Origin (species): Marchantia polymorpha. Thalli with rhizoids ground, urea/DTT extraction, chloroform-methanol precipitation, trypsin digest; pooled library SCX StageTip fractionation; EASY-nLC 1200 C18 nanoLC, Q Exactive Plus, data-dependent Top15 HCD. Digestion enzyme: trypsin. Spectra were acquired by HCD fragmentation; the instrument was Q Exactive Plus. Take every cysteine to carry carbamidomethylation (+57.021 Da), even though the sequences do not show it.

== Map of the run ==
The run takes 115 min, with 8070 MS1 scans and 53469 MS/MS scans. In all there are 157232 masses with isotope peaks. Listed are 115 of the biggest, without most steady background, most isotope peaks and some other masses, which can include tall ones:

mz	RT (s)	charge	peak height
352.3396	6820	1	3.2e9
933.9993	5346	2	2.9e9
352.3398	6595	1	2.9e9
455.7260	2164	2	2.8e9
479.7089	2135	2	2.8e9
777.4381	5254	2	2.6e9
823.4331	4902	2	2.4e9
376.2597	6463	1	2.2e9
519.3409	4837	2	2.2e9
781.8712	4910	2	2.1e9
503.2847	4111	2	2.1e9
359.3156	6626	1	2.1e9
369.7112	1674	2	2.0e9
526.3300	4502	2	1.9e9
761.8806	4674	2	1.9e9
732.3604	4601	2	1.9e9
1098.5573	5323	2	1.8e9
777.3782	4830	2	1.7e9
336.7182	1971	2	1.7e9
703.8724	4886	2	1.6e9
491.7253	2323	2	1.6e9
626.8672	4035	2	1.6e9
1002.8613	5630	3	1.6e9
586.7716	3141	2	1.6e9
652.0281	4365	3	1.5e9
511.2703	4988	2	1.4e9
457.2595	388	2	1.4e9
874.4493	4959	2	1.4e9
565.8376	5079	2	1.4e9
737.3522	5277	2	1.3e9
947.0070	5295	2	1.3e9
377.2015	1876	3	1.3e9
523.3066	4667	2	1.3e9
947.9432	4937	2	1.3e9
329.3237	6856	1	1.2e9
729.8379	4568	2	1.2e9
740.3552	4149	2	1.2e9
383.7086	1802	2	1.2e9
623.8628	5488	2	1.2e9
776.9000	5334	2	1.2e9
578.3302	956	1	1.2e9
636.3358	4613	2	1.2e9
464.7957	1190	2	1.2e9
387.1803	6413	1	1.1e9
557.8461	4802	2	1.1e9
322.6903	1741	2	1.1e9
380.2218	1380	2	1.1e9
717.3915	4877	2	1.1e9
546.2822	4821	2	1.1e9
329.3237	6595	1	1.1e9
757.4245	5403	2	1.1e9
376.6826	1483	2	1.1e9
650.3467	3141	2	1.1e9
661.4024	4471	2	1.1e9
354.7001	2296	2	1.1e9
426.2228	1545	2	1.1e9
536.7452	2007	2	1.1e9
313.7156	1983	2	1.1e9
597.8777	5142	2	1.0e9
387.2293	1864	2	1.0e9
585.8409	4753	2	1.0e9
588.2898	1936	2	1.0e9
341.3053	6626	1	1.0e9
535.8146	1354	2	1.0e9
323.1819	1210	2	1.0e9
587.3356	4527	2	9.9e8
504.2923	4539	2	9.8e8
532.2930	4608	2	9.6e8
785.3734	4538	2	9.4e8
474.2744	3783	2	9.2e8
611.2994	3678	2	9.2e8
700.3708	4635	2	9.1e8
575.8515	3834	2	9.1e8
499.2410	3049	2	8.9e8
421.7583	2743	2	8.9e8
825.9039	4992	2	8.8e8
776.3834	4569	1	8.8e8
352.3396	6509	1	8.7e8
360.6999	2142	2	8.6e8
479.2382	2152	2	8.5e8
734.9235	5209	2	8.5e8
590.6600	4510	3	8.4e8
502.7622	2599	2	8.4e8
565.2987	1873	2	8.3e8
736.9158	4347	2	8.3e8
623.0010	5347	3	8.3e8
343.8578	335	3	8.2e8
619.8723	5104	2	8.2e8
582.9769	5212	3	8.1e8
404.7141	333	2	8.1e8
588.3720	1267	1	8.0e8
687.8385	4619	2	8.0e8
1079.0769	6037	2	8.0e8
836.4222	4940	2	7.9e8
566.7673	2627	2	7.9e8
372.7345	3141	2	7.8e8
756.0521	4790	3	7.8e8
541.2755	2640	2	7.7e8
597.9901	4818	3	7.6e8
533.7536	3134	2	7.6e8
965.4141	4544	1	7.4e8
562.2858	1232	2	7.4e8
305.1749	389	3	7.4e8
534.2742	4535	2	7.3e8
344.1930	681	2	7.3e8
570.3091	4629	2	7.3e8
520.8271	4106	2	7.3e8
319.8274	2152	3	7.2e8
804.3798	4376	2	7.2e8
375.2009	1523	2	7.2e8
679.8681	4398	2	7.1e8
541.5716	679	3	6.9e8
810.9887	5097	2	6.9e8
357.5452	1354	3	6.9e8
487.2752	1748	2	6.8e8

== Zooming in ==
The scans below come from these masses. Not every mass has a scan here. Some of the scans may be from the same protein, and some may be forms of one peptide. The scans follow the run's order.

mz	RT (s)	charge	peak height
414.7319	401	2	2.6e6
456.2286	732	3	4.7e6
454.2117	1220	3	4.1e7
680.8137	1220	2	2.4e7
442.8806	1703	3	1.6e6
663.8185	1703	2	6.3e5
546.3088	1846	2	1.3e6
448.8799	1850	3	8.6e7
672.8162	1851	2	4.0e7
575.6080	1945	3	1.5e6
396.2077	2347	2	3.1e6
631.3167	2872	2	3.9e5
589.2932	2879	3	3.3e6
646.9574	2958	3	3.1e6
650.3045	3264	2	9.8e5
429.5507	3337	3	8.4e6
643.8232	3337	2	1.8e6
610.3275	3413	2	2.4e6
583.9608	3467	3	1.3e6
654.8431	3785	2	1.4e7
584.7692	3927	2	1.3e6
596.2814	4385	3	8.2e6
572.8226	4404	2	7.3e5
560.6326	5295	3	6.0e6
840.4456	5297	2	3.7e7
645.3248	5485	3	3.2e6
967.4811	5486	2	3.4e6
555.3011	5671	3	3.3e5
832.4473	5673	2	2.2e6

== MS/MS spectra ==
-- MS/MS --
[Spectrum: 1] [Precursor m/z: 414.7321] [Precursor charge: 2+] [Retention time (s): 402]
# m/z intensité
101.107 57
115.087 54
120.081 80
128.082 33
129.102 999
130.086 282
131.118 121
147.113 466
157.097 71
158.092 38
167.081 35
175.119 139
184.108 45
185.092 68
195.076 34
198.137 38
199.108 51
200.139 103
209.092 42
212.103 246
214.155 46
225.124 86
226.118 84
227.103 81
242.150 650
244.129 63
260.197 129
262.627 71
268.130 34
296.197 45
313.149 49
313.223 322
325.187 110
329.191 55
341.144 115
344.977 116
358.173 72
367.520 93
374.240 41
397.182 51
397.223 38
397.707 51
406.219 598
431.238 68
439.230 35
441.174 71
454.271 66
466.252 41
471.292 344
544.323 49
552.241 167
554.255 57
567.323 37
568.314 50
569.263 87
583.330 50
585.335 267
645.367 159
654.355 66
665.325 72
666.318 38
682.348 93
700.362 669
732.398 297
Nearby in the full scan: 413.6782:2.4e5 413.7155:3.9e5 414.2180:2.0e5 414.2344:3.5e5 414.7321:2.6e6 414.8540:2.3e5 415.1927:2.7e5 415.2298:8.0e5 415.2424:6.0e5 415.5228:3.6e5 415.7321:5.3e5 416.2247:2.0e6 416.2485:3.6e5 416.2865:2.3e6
Peak labels: no assignments
Putative peptide: no peptide assigned

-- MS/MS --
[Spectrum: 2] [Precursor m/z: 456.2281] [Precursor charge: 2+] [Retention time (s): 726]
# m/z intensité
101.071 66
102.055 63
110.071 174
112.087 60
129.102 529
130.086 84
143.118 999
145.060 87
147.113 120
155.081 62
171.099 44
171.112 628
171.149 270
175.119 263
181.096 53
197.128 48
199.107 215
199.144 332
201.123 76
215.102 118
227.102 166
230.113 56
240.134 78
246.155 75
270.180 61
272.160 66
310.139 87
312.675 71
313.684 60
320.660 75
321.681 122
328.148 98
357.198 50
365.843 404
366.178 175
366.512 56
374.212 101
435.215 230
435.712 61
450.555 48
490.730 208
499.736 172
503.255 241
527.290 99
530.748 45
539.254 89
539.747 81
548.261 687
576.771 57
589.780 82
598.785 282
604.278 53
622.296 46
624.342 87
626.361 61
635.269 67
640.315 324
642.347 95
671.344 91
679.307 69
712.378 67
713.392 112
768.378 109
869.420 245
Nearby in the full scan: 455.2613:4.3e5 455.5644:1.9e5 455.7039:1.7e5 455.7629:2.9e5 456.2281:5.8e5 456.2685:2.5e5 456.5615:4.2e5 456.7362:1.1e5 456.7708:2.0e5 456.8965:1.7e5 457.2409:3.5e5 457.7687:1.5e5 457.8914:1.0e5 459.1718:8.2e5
Peak labels: no assignments
Putative peptide: no confident match

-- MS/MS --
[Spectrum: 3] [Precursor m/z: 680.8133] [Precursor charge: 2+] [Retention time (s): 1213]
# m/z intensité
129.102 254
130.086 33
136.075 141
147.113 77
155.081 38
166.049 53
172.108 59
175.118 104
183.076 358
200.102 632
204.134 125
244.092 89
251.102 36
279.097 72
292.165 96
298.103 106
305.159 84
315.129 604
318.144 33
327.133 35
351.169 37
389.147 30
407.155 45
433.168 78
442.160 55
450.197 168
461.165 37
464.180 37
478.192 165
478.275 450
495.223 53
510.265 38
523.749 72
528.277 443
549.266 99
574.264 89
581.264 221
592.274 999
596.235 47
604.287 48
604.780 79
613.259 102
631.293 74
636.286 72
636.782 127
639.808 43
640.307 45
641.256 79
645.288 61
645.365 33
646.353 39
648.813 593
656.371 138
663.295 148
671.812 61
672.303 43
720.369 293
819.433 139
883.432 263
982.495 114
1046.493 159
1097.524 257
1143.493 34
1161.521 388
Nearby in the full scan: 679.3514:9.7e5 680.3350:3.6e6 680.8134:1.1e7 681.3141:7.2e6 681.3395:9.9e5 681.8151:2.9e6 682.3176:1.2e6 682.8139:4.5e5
Peak labels: 129.10 = y1-H2O, 130.09 = y1-NH3, 136.08 = imm. Y, 147.11 = y1, 155.08 = internal PG, 172.11 = a2, 183.08 = b2-NH3, 200.10 = b2, 204.13 = y2, 244.09 = internal QD, 251.10 = internal DY-CO, 279.10 = internal DY, 292.17 = internal YK, 298.10 = b3-NH3, 315.13 = b3, 327.13 = internal YY, 351.17 = y3, 389.15 = internal PGSM(ox), 407.16 = internal QDY, 442.16 = internal DYY, 450.20 = a4, 461.17 = b4-NH3, 478.19 = b4, 495.22 = y5, 523.75 = y9^2, 528.28 = y6-CH4SO, 549.27 = y10-CH4SO^2, 574.26 = y6-H2O, 581.26 = y10^2, 592.27 = y6, 613.26 = a5, 636.29 = y11-H2O^2, 636.78 = y11-NH3^2, 641.26 = b5, 645.29 = y11^2, 648.81 = precursor-CH4SO^2, 656.37 = y7-CH4SO, 671.81 = precursor-H2O^2, 672.30 = precursor-NH3^2, 720.37 = y7, 819.43 = y8-CH4SO, 883.43 = y8, 982.50 = y9-CH4SO, 1046.49 = y9, 1097.52 = y10-CH4SO, 1161.52 = y10
Putative peptide: AQDYYKPGSM(ox)GK
Confidence: 99%

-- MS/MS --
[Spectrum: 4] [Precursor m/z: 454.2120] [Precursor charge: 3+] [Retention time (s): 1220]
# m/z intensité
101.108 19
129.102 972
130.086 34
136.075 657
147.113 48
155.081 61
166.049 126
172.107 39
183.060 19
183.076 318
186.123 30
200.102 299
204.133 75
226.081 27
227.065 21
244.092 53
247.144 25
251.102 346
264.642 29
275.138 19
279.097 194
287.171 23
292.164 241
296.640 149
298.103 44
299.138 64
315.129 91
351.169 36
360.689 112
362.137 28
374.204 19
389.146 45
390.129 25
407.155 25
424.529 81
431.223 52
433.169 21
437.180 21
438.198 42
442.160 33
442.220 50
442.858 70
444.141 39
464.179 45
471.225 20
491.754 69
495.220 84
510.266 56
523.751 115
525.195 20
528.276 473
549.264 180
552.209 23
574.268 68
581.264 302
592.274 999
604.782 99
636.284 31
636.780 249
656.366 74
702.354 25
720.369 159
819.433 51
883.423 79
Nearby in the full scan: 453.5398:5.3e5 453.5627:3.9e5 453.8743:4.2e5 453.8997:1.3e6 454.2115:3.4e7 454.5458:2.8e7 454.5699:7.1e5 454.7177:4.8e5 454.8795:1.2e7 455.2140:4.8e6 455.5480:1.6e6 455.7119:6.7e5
The same neutral mass as scan 3, in a different charge state and at about the same time. The peaks in common include that scan's y1, y2, y3, y5, y6, y7, y9^2 and y10^2.
Peak labels: 101.11 = imm. K, 129.10 = y1-H2O, 130.09 = y1-NH3, 136.08 = imm. Y, 147.11 = y1, 155.08 = internal PG, 172.11 = a2, 183.08 = b2-NH3, 186.12 = y2-H2O, 200.10 = b2, 204.13 = y2, 244.09 = internal QD, 251.10 = internal DY-CO, 264.64 = y6-CH4SO^2, 279.10 = internal DY, 287.17 = y3-CH4SO, 292.16 = internal YK, 296.64 = y6^2, 298.10 = b3-NH3, 315.13 = b3, 351.17 = y3, 360.69 = y7^2, 374.20 = y4-CH4SO, 389.15 = internal PGSM(ox), 407.16 = internal QDY, 431.22 = y5-CH4SO, 438.20 = y4, 442.16 = internal DYY, 442.22 = y8^2, 491.75 = y9-CH4SO^2, 495.22 = y5, 523.75 = y9^2, 528.28 = y6-CH4SO, 549.26 = y10-CH4SO^2, 574.27 = y6-H2O, 581.26 = y10^2, 592.27 = y6, 636.28 = y11-H2O^2, 636.78 = y11-NH3^2, 656.37 = y7-CH4SO, 702.35 = y7-H2O, 720.37 = y7, 819.43 = y8-CH4SO
Putative peptide: AQDYYKPGSM(ox)GK
Confidence: 99%

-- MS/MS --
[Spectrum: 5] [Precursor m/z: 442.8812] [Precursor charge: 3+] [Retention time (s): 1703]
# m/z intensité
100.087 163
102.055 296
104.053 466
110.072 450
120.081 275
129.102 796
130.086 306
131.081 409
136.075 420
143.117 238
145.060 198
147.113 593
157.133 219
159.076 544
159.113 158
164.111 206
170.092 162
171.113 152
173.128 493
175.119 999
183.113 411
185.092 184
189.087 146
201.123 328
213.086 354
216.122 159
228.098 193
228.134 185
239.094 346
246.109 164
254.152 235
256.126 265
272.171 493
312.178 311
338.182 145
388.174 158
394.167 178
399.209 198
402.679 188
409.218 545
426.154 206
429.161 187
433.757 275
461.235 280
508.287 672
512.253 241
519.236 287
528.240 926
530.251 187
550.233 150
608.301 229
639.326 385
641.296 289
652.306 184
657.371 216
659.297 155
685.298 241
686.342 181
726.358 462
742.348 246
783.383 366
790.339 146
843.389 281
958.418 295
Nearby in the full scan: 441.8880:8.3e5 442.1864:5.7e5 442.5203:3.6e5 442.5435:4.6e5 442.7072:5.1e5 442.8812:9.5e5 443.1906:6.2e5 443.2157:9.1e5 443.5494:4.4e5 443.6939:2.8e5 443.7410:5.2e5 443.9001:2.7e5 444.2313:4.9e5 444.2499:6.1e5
Peak labels: 102.06 = imm. E, 110.07 = imm. H, 173.13 = a2, 175.12 = y1, 183.11 = b2-H2O, 201.12 = b2, 254.15 = b3-H2O, 312.18 = y2, 512.25 = y4, 519.24 = y9-H2O^2, 528.24 = y9^2, 641.30 = y5, 686.34 = b7, 742.35 = y6, 843.39 = y7, 958.42 = y8
Putative peptide: ISAPDTTEAEHR
Confidence: 99%
Likely co-fragmented peptide: TGSMVAYR, charge 2, m/z 442.72; its peaks: 159.08 = b2, 246.11 = b3, 338.18 = y2, 409.22 = y3, 508.29 = y4, 639.33 = y5, 726.36 = y6, 783.38 = y7

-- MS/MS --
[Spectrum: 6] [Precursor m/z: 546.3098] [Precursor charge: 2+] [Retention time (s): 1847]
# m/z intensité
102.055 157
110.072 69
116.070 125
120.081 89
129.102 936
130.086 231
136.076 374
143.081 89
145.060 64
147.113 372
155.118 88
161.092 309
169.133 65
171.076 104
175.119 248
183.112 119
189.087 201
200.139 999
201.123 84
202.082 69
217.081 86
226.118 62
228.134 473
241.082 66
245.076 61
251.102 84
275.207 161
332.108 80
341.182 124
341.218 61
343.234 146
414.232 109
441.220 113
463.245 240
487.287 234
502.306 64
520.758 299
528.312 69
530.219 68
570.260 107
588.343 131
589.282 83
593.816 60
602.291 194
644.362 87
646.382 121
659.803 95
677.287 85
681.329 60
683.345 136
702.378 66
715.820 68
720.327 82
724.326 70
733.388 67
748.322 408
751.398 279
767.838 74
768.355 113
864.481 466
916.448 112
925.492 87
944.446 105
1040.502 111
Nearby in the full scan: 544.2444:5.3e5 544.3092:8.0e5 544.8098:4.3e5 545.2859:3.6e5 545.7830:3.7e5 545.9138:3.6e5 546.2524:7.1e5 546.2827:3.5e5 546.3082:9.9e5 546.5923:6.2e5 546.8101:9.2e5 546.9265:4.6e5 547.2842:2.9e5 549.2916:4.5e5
Peak labels: 129.10 = y1-H2O, 130.09 = y1-NH3, 136.08 = imm. Y, 147.11 = y1, 200.14 = a2, 228.13 = b2, 275.21 = y2, 341.18 = internal PDK, 341.22 = b3, 487.29 = y4, 702.38 = b6, 733.39 = y6-H2O, 751.40 = y6, 864.48 = y7
Putative peptide: NIIYTPDKK
Confidence: 99%
Likely co-fragmented peptide: REDEFAPVK, charge 2, m/z 545.78; its peaks: 343.23 = y3, 530.22 = b4, 677.29 = b5, 748.32 = b6, 944.45 = b8

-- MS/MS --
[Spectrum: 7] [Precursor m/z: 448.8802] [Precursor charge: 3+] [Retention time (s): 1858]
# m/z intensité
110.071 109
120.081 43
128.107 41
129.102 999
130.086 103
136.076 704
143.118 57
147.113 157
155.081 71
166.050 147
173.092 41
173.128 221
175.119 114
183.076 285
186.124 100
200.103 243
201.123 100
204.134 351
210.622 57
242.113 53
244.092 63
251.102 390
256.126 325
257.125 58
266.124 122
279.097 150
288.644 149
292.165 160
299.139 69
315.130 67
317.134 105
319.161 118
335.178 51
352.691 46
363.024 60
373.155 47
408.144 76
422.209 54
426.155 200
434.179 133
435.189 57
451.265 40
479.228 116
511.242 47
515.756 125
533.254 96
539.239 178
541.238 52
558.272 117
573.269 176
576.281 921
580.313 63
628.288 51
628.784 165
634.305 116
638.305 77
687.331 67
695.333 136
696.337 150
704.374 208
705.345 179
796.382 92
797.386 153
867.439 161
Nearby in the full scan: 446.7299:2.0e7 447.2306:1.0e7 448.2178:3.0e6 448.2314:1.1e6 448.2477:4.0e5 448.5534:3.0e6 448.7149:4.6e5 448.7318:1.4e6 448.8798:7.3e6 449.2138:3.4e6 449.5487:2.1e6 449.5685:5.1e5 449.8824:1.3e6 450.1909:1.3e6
Relative to scan 3, this peptide measures about 15.99 Da lighter. Shared peaks include scan 3's b2, b3, y1 and y2. Moved by the same mass: that scan's y3 to 335.18, y5 to 479.23, y6 to 576.28, y7 to 704.37, y8 to 867.44.
Peak labels: 129.10 = y1-H2O, 130.09 = y1-NH3, 136.08 = imm. Y, 147.11 = y1, 155.08 = internal PG, 183.08 = b2-NH3, 186.12 = y2-H2O, 200.10 = b2, 204.13 = y2, 242.11 = internal PGS, 244.09 = internal QD, 251.10 = internal DY-CO, 279.10 = internal DY, 288.64 = y6^2, 292.17 = internal YK, 315.13 = b3, 335.18 = y3, 352.69 = y7^2, 373.16 = internal PGSM, 422.21 = y4, 479.23 = y5, 515.76 = y9^2, 558.27 = y6-H2O, 573.27 = y10^2, 576.28 = y6, 628.29 = y11-H2O^2, 628.78 = y11-NH3^2, 704.37 = y7, 867.44 = y8
Putative peptide: AQDYYKPGSMGK
Confidence: 99%

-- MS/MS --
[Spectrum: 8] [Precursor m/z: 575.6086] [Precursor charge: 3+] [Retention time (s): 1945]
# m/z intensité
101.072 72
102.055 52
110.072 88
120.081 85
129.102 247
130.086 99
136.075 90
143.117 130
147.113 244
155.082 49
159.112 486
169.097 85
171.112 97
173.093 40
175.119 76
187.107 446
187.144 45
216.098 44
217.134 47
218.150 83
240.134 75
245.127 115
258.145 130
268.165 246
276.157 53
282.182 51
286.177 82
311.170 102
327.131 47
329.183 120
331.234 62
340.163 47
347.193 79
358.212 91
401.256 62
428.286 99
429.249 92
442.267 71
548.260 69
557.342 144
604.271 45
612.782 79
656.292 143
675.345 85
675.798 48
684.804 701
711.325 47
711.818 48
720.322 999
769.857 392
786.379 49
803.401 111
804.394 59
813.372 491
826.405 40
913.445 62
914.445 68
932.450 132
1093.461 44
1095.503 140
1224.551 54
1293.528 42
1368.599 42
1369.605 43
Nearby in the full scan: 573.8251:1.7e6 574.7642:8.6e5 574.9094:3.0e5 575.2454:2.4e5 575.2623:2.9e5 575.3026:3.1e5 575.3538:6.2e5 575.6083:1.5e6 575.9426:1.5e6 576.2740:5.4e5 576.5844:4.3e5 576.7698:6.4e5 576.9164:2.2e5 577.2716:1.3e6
Peak labels: 101.07 = imm. Q, 102.06 = imm. E, 129.10 = y1-H2O, 130.09 = y1-NH3, 136.08 = imm. Y, 143.12 = internal VA-CO, 147.11 = y1, 159.11 = a2, 169.10 = b2-H2O, 171.11 = internal VA, 187.11 = b2, 216.10 = internal AGS, 258.15 = y2-H2O, 268.17 = b3-H2O, 276.16 = y2, 286.18 = b3, 329.18 = y3-H2O, 347.19 = y3, 548.26 = y9^2, 604.27 = y10-NH3^2, 612.78 = y10^2, 656.29 = y11^2, 675.35 = y6, 675.80 = y12-H2O^2, 684.80 = y12^2, 711.33 = y13-H2O^2, 711.82 = y13-NH3^2, 720.32 = y13^2, 769.86 = y14^2, 786.38 = y7-NH3, 803.40 = y7, 813.37 = y15^2, 932.45 = y8, 1095.50 = y9, 1224.55 = y10, 1368.60 = y12, 1369.61 = y12 13C
Putative peptide: VSVAGSEYEQGRDAEK
Confidence: 99%

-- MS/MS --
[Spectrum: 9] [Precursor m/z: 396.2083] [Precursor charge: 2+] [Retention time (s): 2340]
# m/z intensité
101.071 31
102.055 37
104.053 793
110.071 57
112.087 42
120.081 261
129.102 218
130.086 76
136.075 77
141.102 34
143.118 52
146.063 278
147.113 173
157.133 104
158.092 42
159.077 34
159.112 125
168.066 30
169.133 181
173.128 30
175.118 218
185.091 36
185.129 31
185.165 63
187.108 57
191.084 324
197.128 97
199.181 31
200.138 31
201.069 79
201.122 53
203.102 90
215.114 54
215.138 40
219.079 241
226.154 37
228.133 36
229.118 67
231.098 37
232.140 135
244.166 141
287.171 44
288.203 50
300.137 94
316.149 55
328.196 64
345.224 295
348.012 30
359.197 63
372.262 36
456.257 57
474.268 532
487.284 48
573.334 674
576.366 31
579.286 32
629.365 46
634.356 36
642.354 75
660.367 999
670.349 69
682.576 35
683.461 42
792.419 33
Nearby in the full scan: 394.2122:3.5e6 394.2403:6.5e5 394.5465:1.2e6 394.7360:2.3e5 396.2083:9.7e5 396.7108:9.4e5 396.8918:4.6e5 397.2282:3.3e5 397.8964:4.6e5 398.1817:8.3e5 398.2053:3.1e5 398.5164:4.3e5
Peak labels: 102.06 = imm. E, 104.05 = imm. M, 112.09 = imm. R-NH3, 158.09 = y1-NH3, 159.11 = internal SV-CO, 175.12 = y1, 187.11 = internal SV, 191.08 = a2, 201.07 = b2-H2O, 201.12 = internal VE-CO, 215.11 = y2-NH3, 219.08 = b2, 229.12 = internal VE, 232.14 = y2, 287.17 = y5^2, 300.14 = b3-H2O, 316.15 = internal SVE, 328.20 = y3-NH3, 345.22 = y3, 456.26 = y4-H2O, 474.27 = y4, 573.33 = y5, 642.35 = y6-H2O, 660.37 = y6
Putative peptide: MSVEIGR
Confidence: 99%

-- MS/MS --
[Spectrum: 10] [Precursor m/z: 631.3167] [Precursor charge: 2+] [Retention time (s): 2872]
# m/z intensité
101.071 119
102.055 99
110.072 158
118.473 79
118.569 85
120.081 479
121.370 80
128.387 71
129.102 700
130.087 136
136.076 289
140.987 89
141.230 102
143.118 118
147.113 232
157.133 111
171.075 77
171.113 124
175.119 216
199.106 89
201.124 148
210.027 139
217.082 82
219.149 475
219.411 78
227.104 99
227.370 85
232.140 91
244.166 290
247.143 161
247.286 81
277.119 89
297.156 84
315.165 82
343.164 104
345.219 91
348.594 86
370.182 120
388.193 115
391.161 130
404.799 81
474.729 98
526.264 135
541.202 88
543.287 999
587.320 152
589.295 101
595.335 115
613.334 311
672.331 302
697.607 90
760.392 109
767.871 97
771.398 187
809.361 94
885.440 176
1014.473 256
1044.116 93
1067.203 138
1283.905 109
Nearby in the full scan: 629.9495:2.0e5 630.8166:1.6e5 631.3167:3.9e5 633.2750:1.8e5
Peak labels: 102.06 = imm. E, 120.08 = imm. F, 175.12 = y1, 219.15 = a2, 247.14 = b2, 391.16 = internal FEN, 526.26 = y5-NH3, 543.29 = y5, 589.30 = b5, 672.33 = y6, 771.40 = y7, 885.44 = y8, 1014.47 = y9
Putative peptide: VFENVEPPSSR at M+1
Confidence: 99%

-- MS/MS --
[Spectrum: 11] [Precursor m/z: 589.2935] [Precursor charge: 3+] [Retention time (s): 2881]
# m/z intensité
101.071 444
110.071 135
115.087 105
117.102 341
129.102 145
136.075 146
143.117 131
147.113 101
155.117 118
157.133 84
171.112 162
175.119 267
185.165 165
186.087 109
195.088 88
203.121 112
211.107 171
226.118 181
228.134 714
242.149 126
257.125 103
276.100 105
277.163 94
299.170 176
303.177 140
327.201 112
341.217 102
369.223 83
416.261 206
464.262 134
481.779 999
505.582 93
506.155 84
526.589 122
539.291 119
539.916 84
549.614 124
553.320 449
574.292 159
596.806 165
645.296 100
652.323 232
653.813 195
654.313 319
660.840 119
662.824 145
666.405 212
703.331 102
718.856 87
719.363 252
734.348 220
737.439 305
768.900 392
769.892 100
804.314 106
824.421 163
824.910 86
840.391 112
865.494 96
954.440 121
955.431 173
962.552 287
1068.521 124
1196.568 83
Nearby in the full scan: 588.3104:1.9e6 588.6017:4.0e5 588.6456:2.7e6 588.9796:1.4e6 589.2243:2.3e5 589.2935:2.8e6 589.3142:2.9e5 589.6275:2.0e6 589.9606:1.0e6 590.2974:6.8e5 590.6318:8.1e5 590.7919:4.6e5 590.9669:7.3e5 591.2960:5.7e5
Peak labels: 101.07 = imm. Q, 110.07 = imm. H, 143.12 = a2, 171.11 = b2, 175.12 = y1, 186.09 = internal GQ, 226.12 = internal PQ, 242.15 = internal LQ, 276.10 = internal QM(ox), 277.16 = y4^2, 299.17 = b3, 303.18 = y2, 369.22 = y6^2, 416.26 = y3, 481.78 = y8^2, 506.16 = internal M(ox)QDD, 539.29 = y9^2, 553.32 = y4, 596.81 = y10^2, 652.32 = y11-NH3^2, 660.84 = y11^2, 666.41 = y5, 734.35 = y12^2, 737.44 = y6, 804.31 = b7, 865.49 = y7, 962.55 = y8
Putative peptide: LGQM(ox)QDDPQALHLQR
Confidence: 99%
Likely co-fragmented peptide: VQVIQQINHEGEVNR, charge 3, m/z 588.31; its peaks: 228.13 = b2, 327.20 = b3, 574.29 = y5, 703.33 = y6, 840.39 = y7, 954.44 = y8

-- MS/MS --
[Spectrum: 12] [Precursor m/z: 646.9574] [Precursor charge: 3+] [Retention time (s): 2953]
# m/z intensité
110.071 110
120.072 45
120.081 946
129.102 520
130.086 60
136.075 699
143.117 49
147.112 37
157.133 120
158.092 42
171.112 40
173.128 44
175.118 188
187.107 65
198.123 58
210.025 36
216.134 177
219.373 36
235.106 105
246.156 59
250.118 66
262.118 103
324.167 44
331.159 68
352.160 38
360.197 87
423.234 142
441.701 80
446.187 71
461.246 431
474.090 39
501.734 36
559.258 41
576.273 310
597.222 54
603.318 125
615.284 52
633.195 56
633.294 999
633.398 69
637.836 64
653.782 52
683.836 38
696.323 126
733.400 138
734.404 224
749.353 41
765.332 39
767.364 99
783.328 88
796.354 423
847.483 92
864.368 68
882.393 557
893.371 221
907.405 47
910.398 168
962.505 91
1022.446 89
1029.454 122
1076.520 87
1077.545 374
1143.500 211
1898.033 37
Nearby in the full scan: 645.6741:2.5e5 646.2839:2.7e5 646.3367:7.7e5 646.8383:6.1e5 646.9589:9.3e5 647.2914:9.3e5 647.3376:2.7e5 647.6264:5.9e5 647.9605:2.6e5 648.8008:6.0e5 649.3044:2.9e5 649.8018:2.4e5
Peak labels: 110.07 = imm. H, 120.08 = imm. F, 136.08 = imm. Y, 158.09 = y1-NH3, 175.12 = y1, 187.11 = b2, 246.16 = y2, 262.12 = internal FN, 324.17 = internal SVH, 360.20 = y3, 423.23 = b4, 441.70 = b9^2, 461.25 = y4, 576.27 = y5, 615.28 = y6-H2O, 633.29 = y6, 653.78 = b12^2, 696.32 = b7, 749.35 = b8-H2O, 767.36 = b8, 796.35 = y7, 882.39 = b9, 893.37 = y8-NH3, 910.40 = y8, 1029.45 = b10, 1143.50 = b11
Putative peptide: VSVHGSEADFNYGDTNAR
Confidence: 99%

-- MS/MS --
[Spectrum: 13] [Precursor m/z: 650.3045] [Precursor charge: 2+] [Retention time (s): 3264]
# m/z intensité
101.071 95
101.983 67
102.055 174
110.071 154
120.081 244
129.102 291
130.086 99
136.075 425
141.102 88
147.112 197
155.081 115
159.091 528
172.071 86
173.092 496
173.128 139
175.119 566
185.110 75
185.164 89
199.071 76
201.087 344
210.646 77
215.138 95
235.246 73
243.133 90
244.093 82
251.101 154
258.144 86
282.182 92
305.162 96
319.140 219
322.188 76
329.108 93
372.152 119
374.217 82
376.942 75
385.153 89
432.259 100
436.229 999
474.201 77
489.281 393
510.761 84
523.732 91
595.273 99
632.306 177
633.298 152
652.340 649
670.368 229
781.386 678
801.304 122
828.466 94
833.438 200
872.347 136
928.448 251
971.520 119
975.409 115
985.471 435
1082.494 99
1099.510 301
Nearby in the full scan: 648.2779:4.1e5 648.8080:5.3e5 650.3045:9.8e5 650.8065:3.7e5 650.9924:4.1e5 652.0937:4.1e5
Peak labels: 102.06 = imm. E, 120.08 = imm. F, 136.08 = imm. Y, 172.07 = internal NG, 173.09 = a2, 175.12 = y1, 201.09 = b2, 244.09 = internal EN, 258.14 = internal SGL, 319.14 = internal NGF, 372.15 = b4, 432.26 = y4, 489.28 = y5, 652.34 = y6, 781.39 = y7, 928.45 = y8, 985.47 = y9, 1082.49 = y10-NH3, 1099.51 = y10
Putative peptide: AENGFEYGSGLR
Confidence: 99%

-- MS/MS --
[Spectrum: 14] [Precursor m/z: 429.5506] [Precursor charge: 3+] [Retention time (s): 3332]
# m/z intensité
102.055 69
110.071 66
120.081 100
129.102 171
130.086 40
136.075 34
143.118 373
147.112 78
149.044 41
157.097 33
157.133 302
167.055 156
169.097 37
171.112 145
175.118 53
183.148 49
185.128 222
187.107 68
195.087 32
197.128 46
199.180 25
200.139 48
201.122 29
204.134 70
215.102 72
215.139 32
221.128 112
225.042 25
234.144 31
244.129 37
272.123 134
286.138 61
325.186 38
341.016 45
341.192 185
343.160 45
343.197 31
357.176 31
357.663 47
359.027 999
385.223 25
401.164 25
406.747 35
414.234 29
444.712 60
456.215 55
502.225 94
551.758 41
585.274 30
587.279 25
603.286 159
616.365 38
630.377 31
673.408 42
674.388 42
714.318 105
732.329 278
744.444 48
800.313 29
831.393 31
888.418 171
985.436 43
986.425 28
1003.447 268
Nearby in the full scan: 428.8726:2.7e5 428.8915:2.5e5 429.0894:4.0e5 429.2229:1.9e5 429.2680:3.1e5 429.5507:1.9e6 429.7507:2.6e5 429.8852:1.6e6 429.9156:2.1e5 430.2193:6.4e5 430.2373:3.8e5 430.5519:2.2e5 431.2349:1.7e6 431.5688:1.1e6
Peak labels: 102.06 = imm. E, 110.07 = imm. H, 120.08 = imm. F, 129.10 = y1-H2O, 130.09 = y1-NH3, 143.12 = internal AV-CO, 147.11 = y1, 157.10 = internal GV, 157.13 = a2, 171.11 = internal AV, 185.13 = b2, 187.11 = y2-NH3, 195.09 = internal HG, 204.13 = y2, 215.10 = internal VD, 272.12 = internal VDG, 286.14 = internal AVD, 341.19 = y3, 343.16 = internal AVDG, 357.66 = y6-H2O^2, 401.16 = internal DGVE, 444.71 = y8^2, 456.22 = y4, 502.23 = y9^2, 551.76 = y10^2, 585.27 = y5-H2O, 587.28 = y11^2, 603.29 = y5, 714.32 = y6-H2O, 732.33 = y6, 831.39 = y7, 888.42 = y8, 985.44 = y9-H2O, 986.43 = y9-NH3, 1003.45 = y9
Putative peptide: IAVDGVEFDHGK
Confidence: 99%

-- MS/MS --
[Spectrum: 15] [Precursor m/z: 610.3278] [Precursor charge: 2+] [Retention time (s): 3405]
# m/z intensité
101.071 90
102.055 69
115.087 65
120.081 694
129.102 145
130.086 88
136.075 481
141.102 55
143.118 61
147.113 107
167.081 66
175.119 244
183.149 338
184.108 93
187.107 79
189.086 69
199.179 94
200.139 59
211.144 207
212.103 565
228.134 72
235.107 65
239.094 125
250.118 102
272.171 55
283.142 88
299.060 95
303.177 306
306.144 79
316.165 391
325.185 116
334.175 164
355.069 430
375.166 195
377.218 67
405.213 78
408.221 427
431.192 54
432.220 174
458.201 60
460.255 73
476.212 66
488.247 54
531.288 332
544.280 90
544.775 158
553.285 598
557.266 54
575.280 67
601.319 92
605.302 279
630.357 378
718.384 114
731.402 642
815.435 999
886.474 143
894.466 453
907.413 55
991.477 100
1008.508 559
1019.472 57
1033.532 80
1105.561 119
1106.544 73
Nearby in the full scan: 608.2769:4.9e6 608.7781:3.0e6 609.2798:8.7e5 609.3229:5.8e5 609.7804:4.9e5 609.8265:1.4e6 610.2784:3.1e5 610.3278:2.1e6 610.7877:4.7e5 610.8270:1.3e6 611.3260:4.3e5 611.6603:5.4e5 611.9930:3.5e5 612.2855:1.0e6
Peak labels: 120.08 = imm. F, 175.12 = y1, 187.11 = b2, 306.14 = internal SFA, 316.17 = b3-H2O, 334.18 = b3, 377.22 = a4, 405.21 = b4, 408.22 = y8^2, 601.32 = precursor-H2O^2, 605.30 = y6, 718.38 = y7, 815.44 = y8, 886.47 = y9, 1033.53 = y10
Putative peptide: VSFAPIGTSNAR
Confidence: 90%
Likely co-fragmented peptide: LPNYTVVEQR, charge 2, m/z 609.83; its peaks: 211.14 = b2, 303.18 = y2, 325.19 = b3, 432.22 = y3, 488.25 = b4, 531.29 = y4, 630.36 = y5, 731.40 = y6, 894.47 = y7, 1008.51 = y8, 1105.56 = y9

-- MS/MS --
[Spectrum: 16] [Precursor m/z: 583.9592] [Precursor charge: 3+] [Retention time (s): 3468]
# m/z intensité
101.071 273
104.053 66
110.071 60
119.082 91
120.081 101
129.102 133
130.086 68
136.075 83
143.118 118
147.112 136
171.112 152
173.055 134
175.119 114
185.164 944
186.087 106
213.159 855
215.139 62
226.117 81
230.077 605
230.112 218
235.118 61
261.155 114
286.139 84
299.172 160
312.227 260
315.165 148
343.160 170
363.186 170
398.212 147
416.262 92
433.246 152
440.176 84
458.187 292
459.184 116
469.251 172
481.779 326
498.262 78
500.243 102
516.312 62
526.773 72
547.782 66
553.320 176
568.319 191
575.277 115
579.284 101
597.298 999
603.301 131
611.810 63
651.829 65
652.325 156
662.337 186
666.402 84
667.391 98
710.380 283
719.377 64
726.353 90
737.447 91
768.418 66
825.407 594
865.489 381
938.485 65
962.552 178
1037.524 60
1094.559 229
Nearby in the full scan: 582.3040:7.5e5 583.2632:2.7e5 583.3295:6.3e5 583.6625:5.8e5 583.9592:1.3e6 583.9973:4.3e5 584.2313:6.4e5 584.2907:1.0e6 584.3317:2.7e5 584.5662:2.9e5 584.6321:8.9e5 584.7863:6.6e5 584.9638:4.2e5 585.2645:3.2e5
Relative to scan 11, the neutral mass is about 16.00 Da lighter. The peaks in common include that scan's y1, y3, y4, y5, y6, y7, y8 and y8^2. Shifted by that mass, divided by the ion's charge: scan 11's y12^2 to 726.35.
Peak labels: 101.07 = imm. Q, 104.05 = imm. M, 110.07 = imm. H, 143.12 = a2, 171.11 = b2, 175.12 = y1, 299.17 = b3, 416.26 = y3, 433.25 = y7^2, 481.78 = y8^2, 553.32 = y4, 651.83 = y11-H2O^2, 652.33 = y11-NH3^2, 666.40 = y5, 726.35 = y12^2, 737.45 = y6, 865.49 = y7, 962.55 = y8
Putative peptide: LGQMQDDPQALHLQR
Confidence: 99%
Likely co-fragmented peptide: IVVITQGGDPTVVAHGGK, charge 3, m/z 583.33; its peaks: 147.11 = y1, 213.16 = b2, 261.16 = y3, 312.23 = b3, 398.21 = y4, 469.25 = y5, 568.32 = y6, 667.39 = y7, 1094.56 = y12

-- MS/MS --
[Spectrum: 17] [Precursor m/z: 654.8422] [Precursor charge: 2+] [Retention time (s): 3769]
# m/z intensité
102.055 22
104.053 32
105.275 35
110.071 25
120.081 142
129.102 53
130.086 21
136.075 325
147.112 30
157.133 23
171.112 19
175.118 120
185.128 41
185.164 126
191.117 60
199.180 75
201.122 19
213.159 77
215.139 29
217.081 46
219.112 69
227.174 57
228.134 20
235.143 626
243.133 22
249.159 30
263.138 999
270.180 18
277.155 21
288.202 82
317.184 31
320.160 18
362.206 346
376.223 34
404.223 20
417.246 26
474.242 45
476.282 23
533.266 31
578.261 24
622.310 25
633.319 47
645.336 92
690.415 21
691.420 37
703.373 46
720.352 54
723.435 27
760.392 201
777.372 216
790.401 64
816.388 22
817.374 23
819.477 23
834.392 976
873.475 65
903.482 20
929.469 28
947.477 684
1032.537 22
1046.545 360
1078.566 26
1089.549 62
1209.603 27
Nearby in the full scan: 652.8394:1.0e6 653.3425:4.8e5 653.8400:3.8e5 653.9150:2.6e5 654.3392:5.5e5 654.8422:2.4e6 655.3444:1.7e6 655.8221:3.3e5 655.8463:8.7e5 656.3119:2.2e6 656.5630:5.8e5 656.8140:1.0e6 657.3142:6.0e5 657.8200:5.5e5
Peak labels: 102.06 = imm. E, 136.08 = imm. Y, 171.11 = internal LG, 175.12 = y1, 185.16 = internal VL-CO, 213.16 = internal VL, 215.14 = internal EL-CO, 217.08 = internal SE, 228.13 = internal LGG, 235.14 = a2, 243.13 = internal EL, 263.14 = b2, 270.18 = internal VLG, 288.20 = y2, 362.21 = b3, 376.22 = internal YVL, 417.25 = y3, 474.24 = y9^2, 633.32 = y5, 720.35 = y6, 777.37 = y7, 816.39 = y8-H2O, 817.37 = y8-NH3, 834.39 = y8, 929.47 = y9-H2O, 947.48 = y9, 1046.55 = y10, 1209.60 = y11
Putative peptide: VYVLGGSSEELR
Confidence: 99%

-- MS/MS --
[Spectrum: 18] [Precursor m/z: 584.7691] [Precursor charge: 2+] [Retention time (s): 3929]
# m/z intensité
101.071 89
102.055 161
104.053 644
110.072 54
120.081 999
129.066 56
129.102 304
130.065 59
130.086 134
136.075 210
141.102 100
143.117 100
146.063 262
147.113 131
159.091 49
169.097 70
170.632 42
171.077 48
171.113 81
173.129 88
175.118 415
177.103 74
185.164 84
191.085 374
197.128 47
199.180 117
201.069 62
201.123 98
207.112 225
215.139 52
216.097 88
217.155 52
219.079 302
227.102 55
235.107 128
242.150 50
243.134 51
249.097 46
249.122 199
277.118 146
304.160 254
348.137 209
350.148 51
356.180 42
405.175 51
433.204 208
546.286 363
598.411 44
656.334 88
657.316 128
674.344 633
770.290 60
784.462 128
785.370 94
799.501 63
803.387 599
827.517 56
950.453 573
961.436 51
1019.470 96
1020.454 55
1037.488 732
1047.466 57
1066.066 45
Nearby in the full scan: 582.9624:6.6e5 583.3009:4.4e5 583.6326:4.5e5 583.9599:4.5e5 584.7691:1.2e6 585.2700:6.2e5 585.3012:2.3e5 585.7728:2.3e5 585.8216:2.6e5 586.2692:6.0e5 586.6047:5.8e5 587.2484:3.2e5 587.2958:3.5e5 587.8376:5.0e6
Peak labels: 101.07 = imm. Q, 102.06 = imm. E, 104.05 = imm. M, 120.08 = imm. F, 175.12 = y1, 191.09 = a2, 201.07 = b2-H2O, 207.11 = internal SF-CO, 215.14 = internal LE-CO, 219.08 = b2, 235.11 = internal SF, 242.15 = internal QL, 243.13 = internal LE, 249.12 = internal FE-CO, 277.12 = internal FE, 304.16 = y2, 348.14 = b3-H2O, 405.18 = internal FEQ, 433.20 = y3, 546.29 = y4, 656.33 = y5-H2O, 657.32 = y5-NH3, 674.34 = y5, 785.37 = y6-H2O, 803.39 = y6, 950.45 = y7, 1019.47 = y8-H2O, 1020.45 = y8-NH3, 1037.49 = y8
Putative peptide: MSFEQLEER
Confidence: 99%

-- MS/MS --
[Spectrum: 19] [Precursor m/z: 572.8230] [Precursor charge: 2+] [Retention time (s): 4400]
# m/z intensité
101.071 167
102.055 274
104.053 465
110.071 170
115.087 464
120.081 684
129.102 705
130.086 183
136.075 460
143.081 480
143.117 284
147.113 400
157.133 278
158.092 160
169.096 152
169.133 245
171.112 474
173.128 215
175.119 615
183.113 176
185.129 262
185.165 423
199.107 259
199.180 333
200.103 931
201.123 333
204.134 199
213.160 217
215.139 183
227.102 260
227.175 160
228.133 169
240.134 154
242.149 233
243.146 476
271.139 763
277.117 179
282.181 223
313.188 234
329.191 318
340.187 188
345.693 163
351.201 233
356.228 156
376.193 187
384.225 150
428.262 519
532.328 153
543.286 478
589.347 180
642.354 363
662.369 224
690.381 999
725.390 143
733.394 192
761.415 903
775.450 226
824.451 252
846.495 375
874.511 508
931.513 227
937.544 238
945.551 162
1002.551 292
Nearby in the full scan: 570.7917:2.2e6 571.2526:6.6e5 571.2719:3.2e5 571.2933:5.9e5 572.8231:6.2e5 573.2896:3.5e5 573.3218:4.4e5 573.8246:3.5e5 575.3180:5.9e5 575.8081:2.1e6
Peak labels: 102.06 = imm. E, 115.09 = a2, 120.08 = imm. F, 129.10 = y1-H2O, 130.09 = y1-NH3, 143.08 = b2, 147.11 = y1, 200.10 = b3, 204.13 = y2, 242.15 = internal GAI, 243.15 = a4, 271.14 = b4, 282.18 = internal IAP, 313.19 = internal AGAI, 340.19 = internal PEI, 345.69 = y6^2, 351.20 = y3, 356.23 = a5, 384.23 = b5, 690.38 = y6, 761.42 = y7, 1002.55 = y10
Putative peptide: AAGAIAPEIFGK
Confidence: 99%

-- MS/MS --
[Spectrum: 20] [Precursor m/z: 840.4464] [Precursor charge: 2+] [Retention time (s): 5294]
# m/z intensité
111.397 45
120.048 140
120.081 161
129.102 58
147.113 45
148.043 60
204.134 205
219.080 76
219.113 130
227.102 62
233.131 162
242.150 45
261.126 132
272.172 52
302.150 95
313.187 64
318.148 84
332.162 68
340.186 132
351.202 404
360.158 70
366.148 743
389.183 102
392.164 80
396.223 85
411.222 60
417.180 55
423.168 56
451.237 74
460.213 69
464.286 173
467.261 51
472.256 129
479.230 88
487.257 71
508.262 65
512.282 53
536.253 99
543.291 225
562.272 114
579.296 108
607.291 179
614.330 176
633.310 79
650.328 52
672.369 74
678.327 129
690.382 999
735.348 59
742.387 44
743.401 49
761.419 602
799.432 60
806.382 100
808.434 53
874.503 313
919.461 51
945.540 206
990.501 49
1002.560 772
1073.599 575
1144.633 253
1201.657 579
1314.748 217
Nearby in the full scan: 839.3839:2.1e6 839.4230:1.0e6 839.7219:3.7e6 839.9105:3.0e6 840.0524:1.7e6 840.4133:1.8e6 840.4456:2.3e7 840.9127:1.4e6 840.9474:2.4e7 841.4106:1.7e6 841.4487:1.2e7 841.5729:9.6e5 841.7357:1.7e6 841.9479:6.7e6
Against scan 19, this peptide measures about 535.25 Da heavier. The peaks in common include that scan's y1, y2, y3, y6, y7 and y10. Moved by the same mass: scan 19's b2 to 678.33 (b7 here), b3 to 735.35 (b8 here), b4 to 806.38 (b9 here), b5 to 919.46 (b10 here).
Peak labels: 120.08 = imm. F, 129.10 = y1-H2O, 147.11 = y1, 204.13 = y2, 219.08 = internal AM(ox), 219.11 = b2, 227.10 = internal PE, 233.13 = internal M(ox)L-CO, 242.15 = internal LGA, 261.13 = internal M(ox)L, 302.15 = b3-CH4SO, 313.19 = internal LGAA, 318.15 = internal M(ox)LG, 332.16 = internal AM(ox)L, 340.19 = internal PEI, 351.20 = y3, 366.15 = b3, 389.18 = internal AM(ox)LG, 411.22 = internal IAPE, 451.24 = a4, 464.29 = y4, 472.26 = b5-CH4SO, 479.23 = b4, 487.26 = internal PEIF, 508.26 = a5, 536.25 = b5, 543.29 = b6-CH4SO, 579.30 = a6, 607.29 = b6, 614.33 = b7-CH4SO, 650.33 = a7, 672.37 = y6-H2O, 678.33 = b7, 690.38 = y6, 735.35 = b8, 742.39 = b9-CH4SO, 743.40 = y7-H2O, 761.42 = y7, 806.38 = b9, 874.50 = y8, 919.46 = b10, 945.54 = y9, 990.50 = b11, 1002.56 = y10, 1073.60 = y11, 1144.63 = y12, 1201.66 = y13, 1314.75 = y14
Putative peptide: FAM(ox)LGAAGAIAPEIFGK
Confidence: 99%

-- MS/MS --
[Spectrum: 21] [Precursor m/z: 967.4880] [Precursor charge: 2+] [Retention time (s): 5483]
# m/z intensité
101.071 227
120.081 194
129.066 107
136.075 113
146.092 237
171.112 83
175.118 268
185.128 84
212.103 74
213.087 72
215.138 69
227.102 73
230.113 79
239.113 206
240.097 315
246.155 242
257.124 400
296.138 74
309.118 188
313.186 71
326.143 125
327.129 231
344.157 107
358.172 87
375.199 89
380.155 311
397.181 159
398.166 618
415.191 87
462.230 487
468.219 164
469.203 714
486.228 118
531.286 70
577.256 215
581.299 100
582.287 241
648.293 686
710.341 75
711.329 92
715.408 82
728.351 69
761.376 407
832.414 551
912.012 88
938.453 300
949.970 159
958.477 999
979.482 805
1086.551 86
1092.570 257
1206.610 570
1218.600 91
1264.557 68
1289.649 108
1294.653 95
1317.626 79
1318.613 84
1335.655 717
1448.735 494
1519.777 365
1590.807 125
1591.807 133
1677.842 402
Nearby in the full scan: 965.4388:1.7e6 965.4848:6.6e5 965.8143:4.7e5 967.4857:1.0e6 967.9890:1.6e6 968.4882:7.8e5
Peak labels: 101.07 = a1, 120.08 = imm. F, 175.12 = y1, 185.13 = internal AL, 212.10 = internal SAA-H2O, 230.11 = internal SAA, 239.11 = b2-H2O, 240.10 = b2-NH3, 246.16 = y2, 257.12 = b2, 326.14 = b3-H2O, 327.13 = b3-NH3, 344.16 = b3, 358.17 = y3-NH3, 375.20 = y3, 397.18 = b4-H2O, 398.17 = b4-NH3, 415.19 = b4, 462.23 = y4, 468.22 = b5-H2O, 469.20 = b5-NH3, 486.23 = b5, 577.26 = y5, 581.30 = b6-H2O, 582.29 = b6-NH3, 648.29 = y6, 710.34 = b7-H2O, 711.33 = b7-NH3, 728.35 = b7, 761.38 = y7, 832.41 = y8, 938.45 = b9-NH3, 958.48 = precursor-H2O^2, 979.48 = y9, 1092.57 = y10, 1206.61 = y11, 1318.61 = y12-NH3, 1335.66 = y12, 1448.74 = y13, 1519.78 = y14, 1590.81 = y15, 1591.81 = y15 13C, 1677.84 = y16
Putative peptide: QQSAALENLFAIADSEAR
Confidence: 99%

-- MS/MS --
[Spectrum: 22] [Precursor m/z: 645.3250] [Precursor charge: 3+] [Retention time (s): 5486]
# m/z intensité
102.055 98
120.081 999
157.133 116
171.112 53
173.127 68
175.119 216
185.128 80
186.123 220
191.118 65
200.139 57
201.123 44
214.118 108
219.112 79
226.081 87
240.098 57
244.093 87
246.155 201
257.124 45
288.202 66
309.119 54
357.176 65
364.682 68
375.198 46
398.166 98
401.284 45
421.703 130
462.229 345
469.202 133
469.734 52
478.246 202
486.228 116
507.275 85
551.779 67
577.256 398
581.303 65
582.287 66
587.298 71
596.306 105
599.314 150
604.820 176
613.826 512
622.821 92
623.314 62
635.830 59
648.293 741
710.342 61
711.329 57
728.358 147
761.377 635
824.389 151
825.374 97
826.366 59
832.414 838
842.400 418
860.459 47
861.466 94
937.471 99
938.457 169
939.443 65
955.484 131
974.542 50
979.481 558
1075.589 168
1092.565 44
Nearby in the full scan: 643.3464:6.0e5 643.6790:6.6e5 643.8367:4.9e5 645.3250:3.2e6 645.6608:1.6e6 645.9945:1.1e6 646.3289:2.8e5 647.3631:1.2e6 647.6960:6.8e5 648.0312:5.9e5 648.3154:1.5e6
Same neutral mass as scan 21, in a different charge state and at about the same time. Shared peaks include scan 21's y3, y4, y5, y6, y7, y8, y9 and y10.
Peak labels: 102.06 = imm. E, 120.08 = imm. F, 157.13 = internal AL-CO, 175.12 = y1, 185.13 = internal AL, 191.12 = internal FA-CO, 219.11 = internal FA, 226.08 = internal EN-H2O, 240.10 = b2-NH3, 244.09 = internal EN, 246.16 = y2, 257.12 = b2, 357.18 = internal LEN, 375.20 = y3, 398.17 = b4-NH3, 462.23 = y4, 469.20 = b5-NH3, 486.23 = b5, 577.26 = y5, 581.30 = b6-H2O, 582.29 = b6-NH3, 599.31 = b6, 648.29 = y6, 710.34 = b7-H2O, 711.33 = b7-NH3, 728.36 = b7, 761.38 = y7, 824.39 = b8-H2O, 825.37 = b8-NH3, 832.41 = y8, 842.40 = b8, 937.47 = b9-H2O, 938.46 = b9-NH3, 955.48 = b9, 979.48 = y9, 1092.57 = y10
Putative peptide: QQSAALENLFAIADSEAR
Confidence: 99%

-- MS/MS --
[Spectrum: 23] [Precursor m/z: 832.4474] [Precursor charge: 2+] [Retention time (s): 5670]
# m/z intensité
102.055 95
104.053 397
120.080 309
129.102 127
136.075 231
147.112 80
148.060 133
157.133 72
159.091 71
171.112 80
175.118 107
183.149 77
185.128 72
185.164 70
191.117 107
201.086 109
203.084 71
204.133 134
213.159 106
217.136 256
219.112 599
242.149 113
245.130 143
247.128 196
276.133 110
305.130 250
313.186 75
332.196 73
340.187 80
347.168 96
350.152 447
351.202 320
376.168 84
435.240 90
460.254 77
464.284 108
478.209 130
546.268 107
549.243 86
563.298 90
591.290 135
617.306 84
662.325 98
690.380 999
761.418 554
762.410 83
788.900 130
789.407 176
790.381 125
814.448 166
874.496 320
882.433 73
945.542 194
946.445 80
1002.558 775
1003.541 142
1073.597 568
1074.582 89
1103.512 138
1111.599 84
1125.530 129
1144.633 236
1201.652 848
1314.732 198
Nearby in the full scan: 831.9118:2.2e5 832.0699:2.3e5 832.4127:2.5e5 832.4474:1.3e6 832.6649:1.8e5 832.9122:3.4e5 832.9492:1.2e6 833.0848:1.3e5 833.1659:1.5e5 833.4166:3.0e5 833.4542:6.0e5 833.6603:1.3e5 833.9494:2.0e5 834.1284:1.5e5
Relative to scan 20, this peptide measures about 16.00 Da lighter. The peaks in common include scan 20's y7, y8, y9, y10, y11, y12, y13 and y14. Shifted by that mass: that scan's b3 to 350.15, b6 to 591.29, b7 to 662.33, b9 to 790.38.
Peak labels: 102.06 = imm. E, 104.05 = imm. M, 120.08 = imm. F, 129.10 = y1-H2O, 147.11 = y1, 157.13 = internal AI-CO, 171.11 = internal LG, 185.13 = internal AI, 191.12 = a2, 203.08 = internal AM, 204.13 = y2, 217.14 = internal ML-CO, 219.11 = b2, 242.15 = internal LGA, 245.13 = internal ML, 313.19 = internal LGAA, 340.19 = internal PEI, 350.15 = b3, 351.20 = y3, 464.28 = y4, 563.30 = a6, 591.29 = b6, 662.33 = b7, 690.38 = y6, 761.42 = y7, 790.38 = b9, 874.50 = y8, 945.54 = y9, 1002.56 = y10, 1073.60 = y11, 1144.63 = y12, 1201.65 = y13, 1314.73 = y14
Putative peptide: FAMLGAAGAIAPEIFGK
Confidence: 99%

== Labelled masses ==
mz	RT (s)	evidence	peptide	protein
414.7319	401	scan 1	no label	-
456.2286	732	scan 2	no label	-
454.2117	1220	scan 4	AQDYYKPGSM(ox)GK	Chlorophyll a-b binding protein, chloroplastic (A0A176VHT1)
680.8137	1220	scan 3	AQDYYKPGSM(ox)GK	Chlorophyll a-b binding protein, chloroplastic (A0A176VHT1)
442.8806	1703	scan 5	ISAPDTTEAEHR	HTH OST-type domain-containing protein (A0A176VRC5)
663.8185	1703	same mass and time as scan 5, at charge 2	ISAPDTTEAEHR	HTH OST-type domain-containing protein (A0A176VRC5)
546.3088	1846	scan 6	NIIYTPDKK	HTH OST-type domain-containing protein (A0A176VRC5)
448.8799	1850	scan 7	AQDYYKPGSMGK	Chlorophyll a-b binding protein, chloroplastic (A0A176VHT1)
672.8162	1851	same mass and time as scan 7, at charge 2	AQDYYKPGSMGK	Chlorophyll a-b binding protein, chloroplastic (A0A176VHT1)
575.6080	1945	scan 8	VSVAGSEYEQGRDAEK	HTH OST-type domain-containing protein (A0A176VRC5)
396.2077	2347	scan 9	MSVEIGR	MPN domain-containing protein (A0AAF6BPG6)
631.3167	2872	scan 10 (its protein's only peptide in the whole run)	VFENVEPPSSR at M+1	Large ribosomal subunit protein uL4m (A0A176VNE9) (rests on one peptide)
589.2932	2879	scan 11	LGQM(ox)QDDPQALHLQR	MPN domain-containing protein (A0AAF6BPG6)
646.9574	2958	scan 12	VSVHGSEADFNYGDTNAR	HTH OST-type domain-containing protein (A0A176VRC5)
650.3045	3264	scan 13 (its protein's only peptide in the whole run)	AENGFEYGSGLR	Carbonic anhydrase (A0A2R6XJ22) (rests on one peptide)
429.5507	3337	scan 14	IAVDGVEFDHGK	HTH OST-type domain-containing protein (A0A176VRC5)
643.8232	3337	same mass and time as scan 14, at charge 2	IAVDGVEFDHGK	HTH OST-type domain-containing protein (A0A176VRC5)
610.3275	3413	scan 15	VSFAPIGTSNAR	Chlorophyll a-b binding protein, chloroplastic (A0A176VHT1)
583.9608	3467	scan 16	LGQMQDDPQALHLQR	MPN domain-containing protein (A0AAF6BPG6)
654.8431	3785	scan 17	VYVLGGSSEELR	HTH OST-type domain-containing protein (A0A176VRC5)
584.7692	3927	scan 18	MSFEQLEER	HTH OST-type domain-containing protein (A0A176VRC5)
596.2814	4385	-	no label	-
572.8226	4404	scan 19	AAGAIAPEIFGK	Chlorophyll a-b binding protein, chloroplastic (A0A176VHT1)
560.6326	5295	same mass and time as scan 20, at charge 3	FAM(ox)LGAAGAIAPEIFGK	Chlorophyll a-b binding protein, chloroplastic (A0A176VHT1)
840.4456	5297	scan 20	FAM(ox)LGAAGAIAPEIFGK	Chlorophyll a-b binding protein, chloroplastic (A0A176VHT1)
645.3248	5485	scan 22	QQSAALENLFAIADSEAR	MPN domain-containing protein (A0AAF6BPG6)
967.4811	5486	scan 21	QQSAALENLFAIADSEAR	MPN domain-containing protein (A0AAF6BPG6)
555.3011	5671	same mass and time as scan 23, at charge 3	FAMLGAAGAIAPEIFGK	Chlorophyll a-b binding protein, chloroplastic (A0A176VHT1)
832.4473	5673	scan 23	FAMLGAAGAIAPEIFGK	Chlorophyll a-b binding protein, chloroplastic (A0A176VHT1)

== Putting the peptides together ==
- Scans 3, 4, 7, 15, 19, 20 and 23: 4 peptides of Chlorophyll a-b binding protein, chloroplastic (AXG93_948s1250, A0A176VHT1). These scans cover residues 31-42, 112-128 and 177-188 of its 279 residues.
- Scans 5, 6, 8, 12, 14, 17 and 18: 7 peptides of HTH OST-type domain-containing protein (AXG93_961s1250, A0A176VRC5). These scans cover residues 334-345, 357-368, 414-431, 509-524, 744-752, 822-830 and 1577-1588 of its 1874 residues.
- Scans 9, 11, 16, 21 and 22: 3 peptides of MPN domain-containing protein (Mp_6g07290, A0AAF6BPG6). These scans cover residues 81-87, 198-215 and 341-355 of its 429 residues.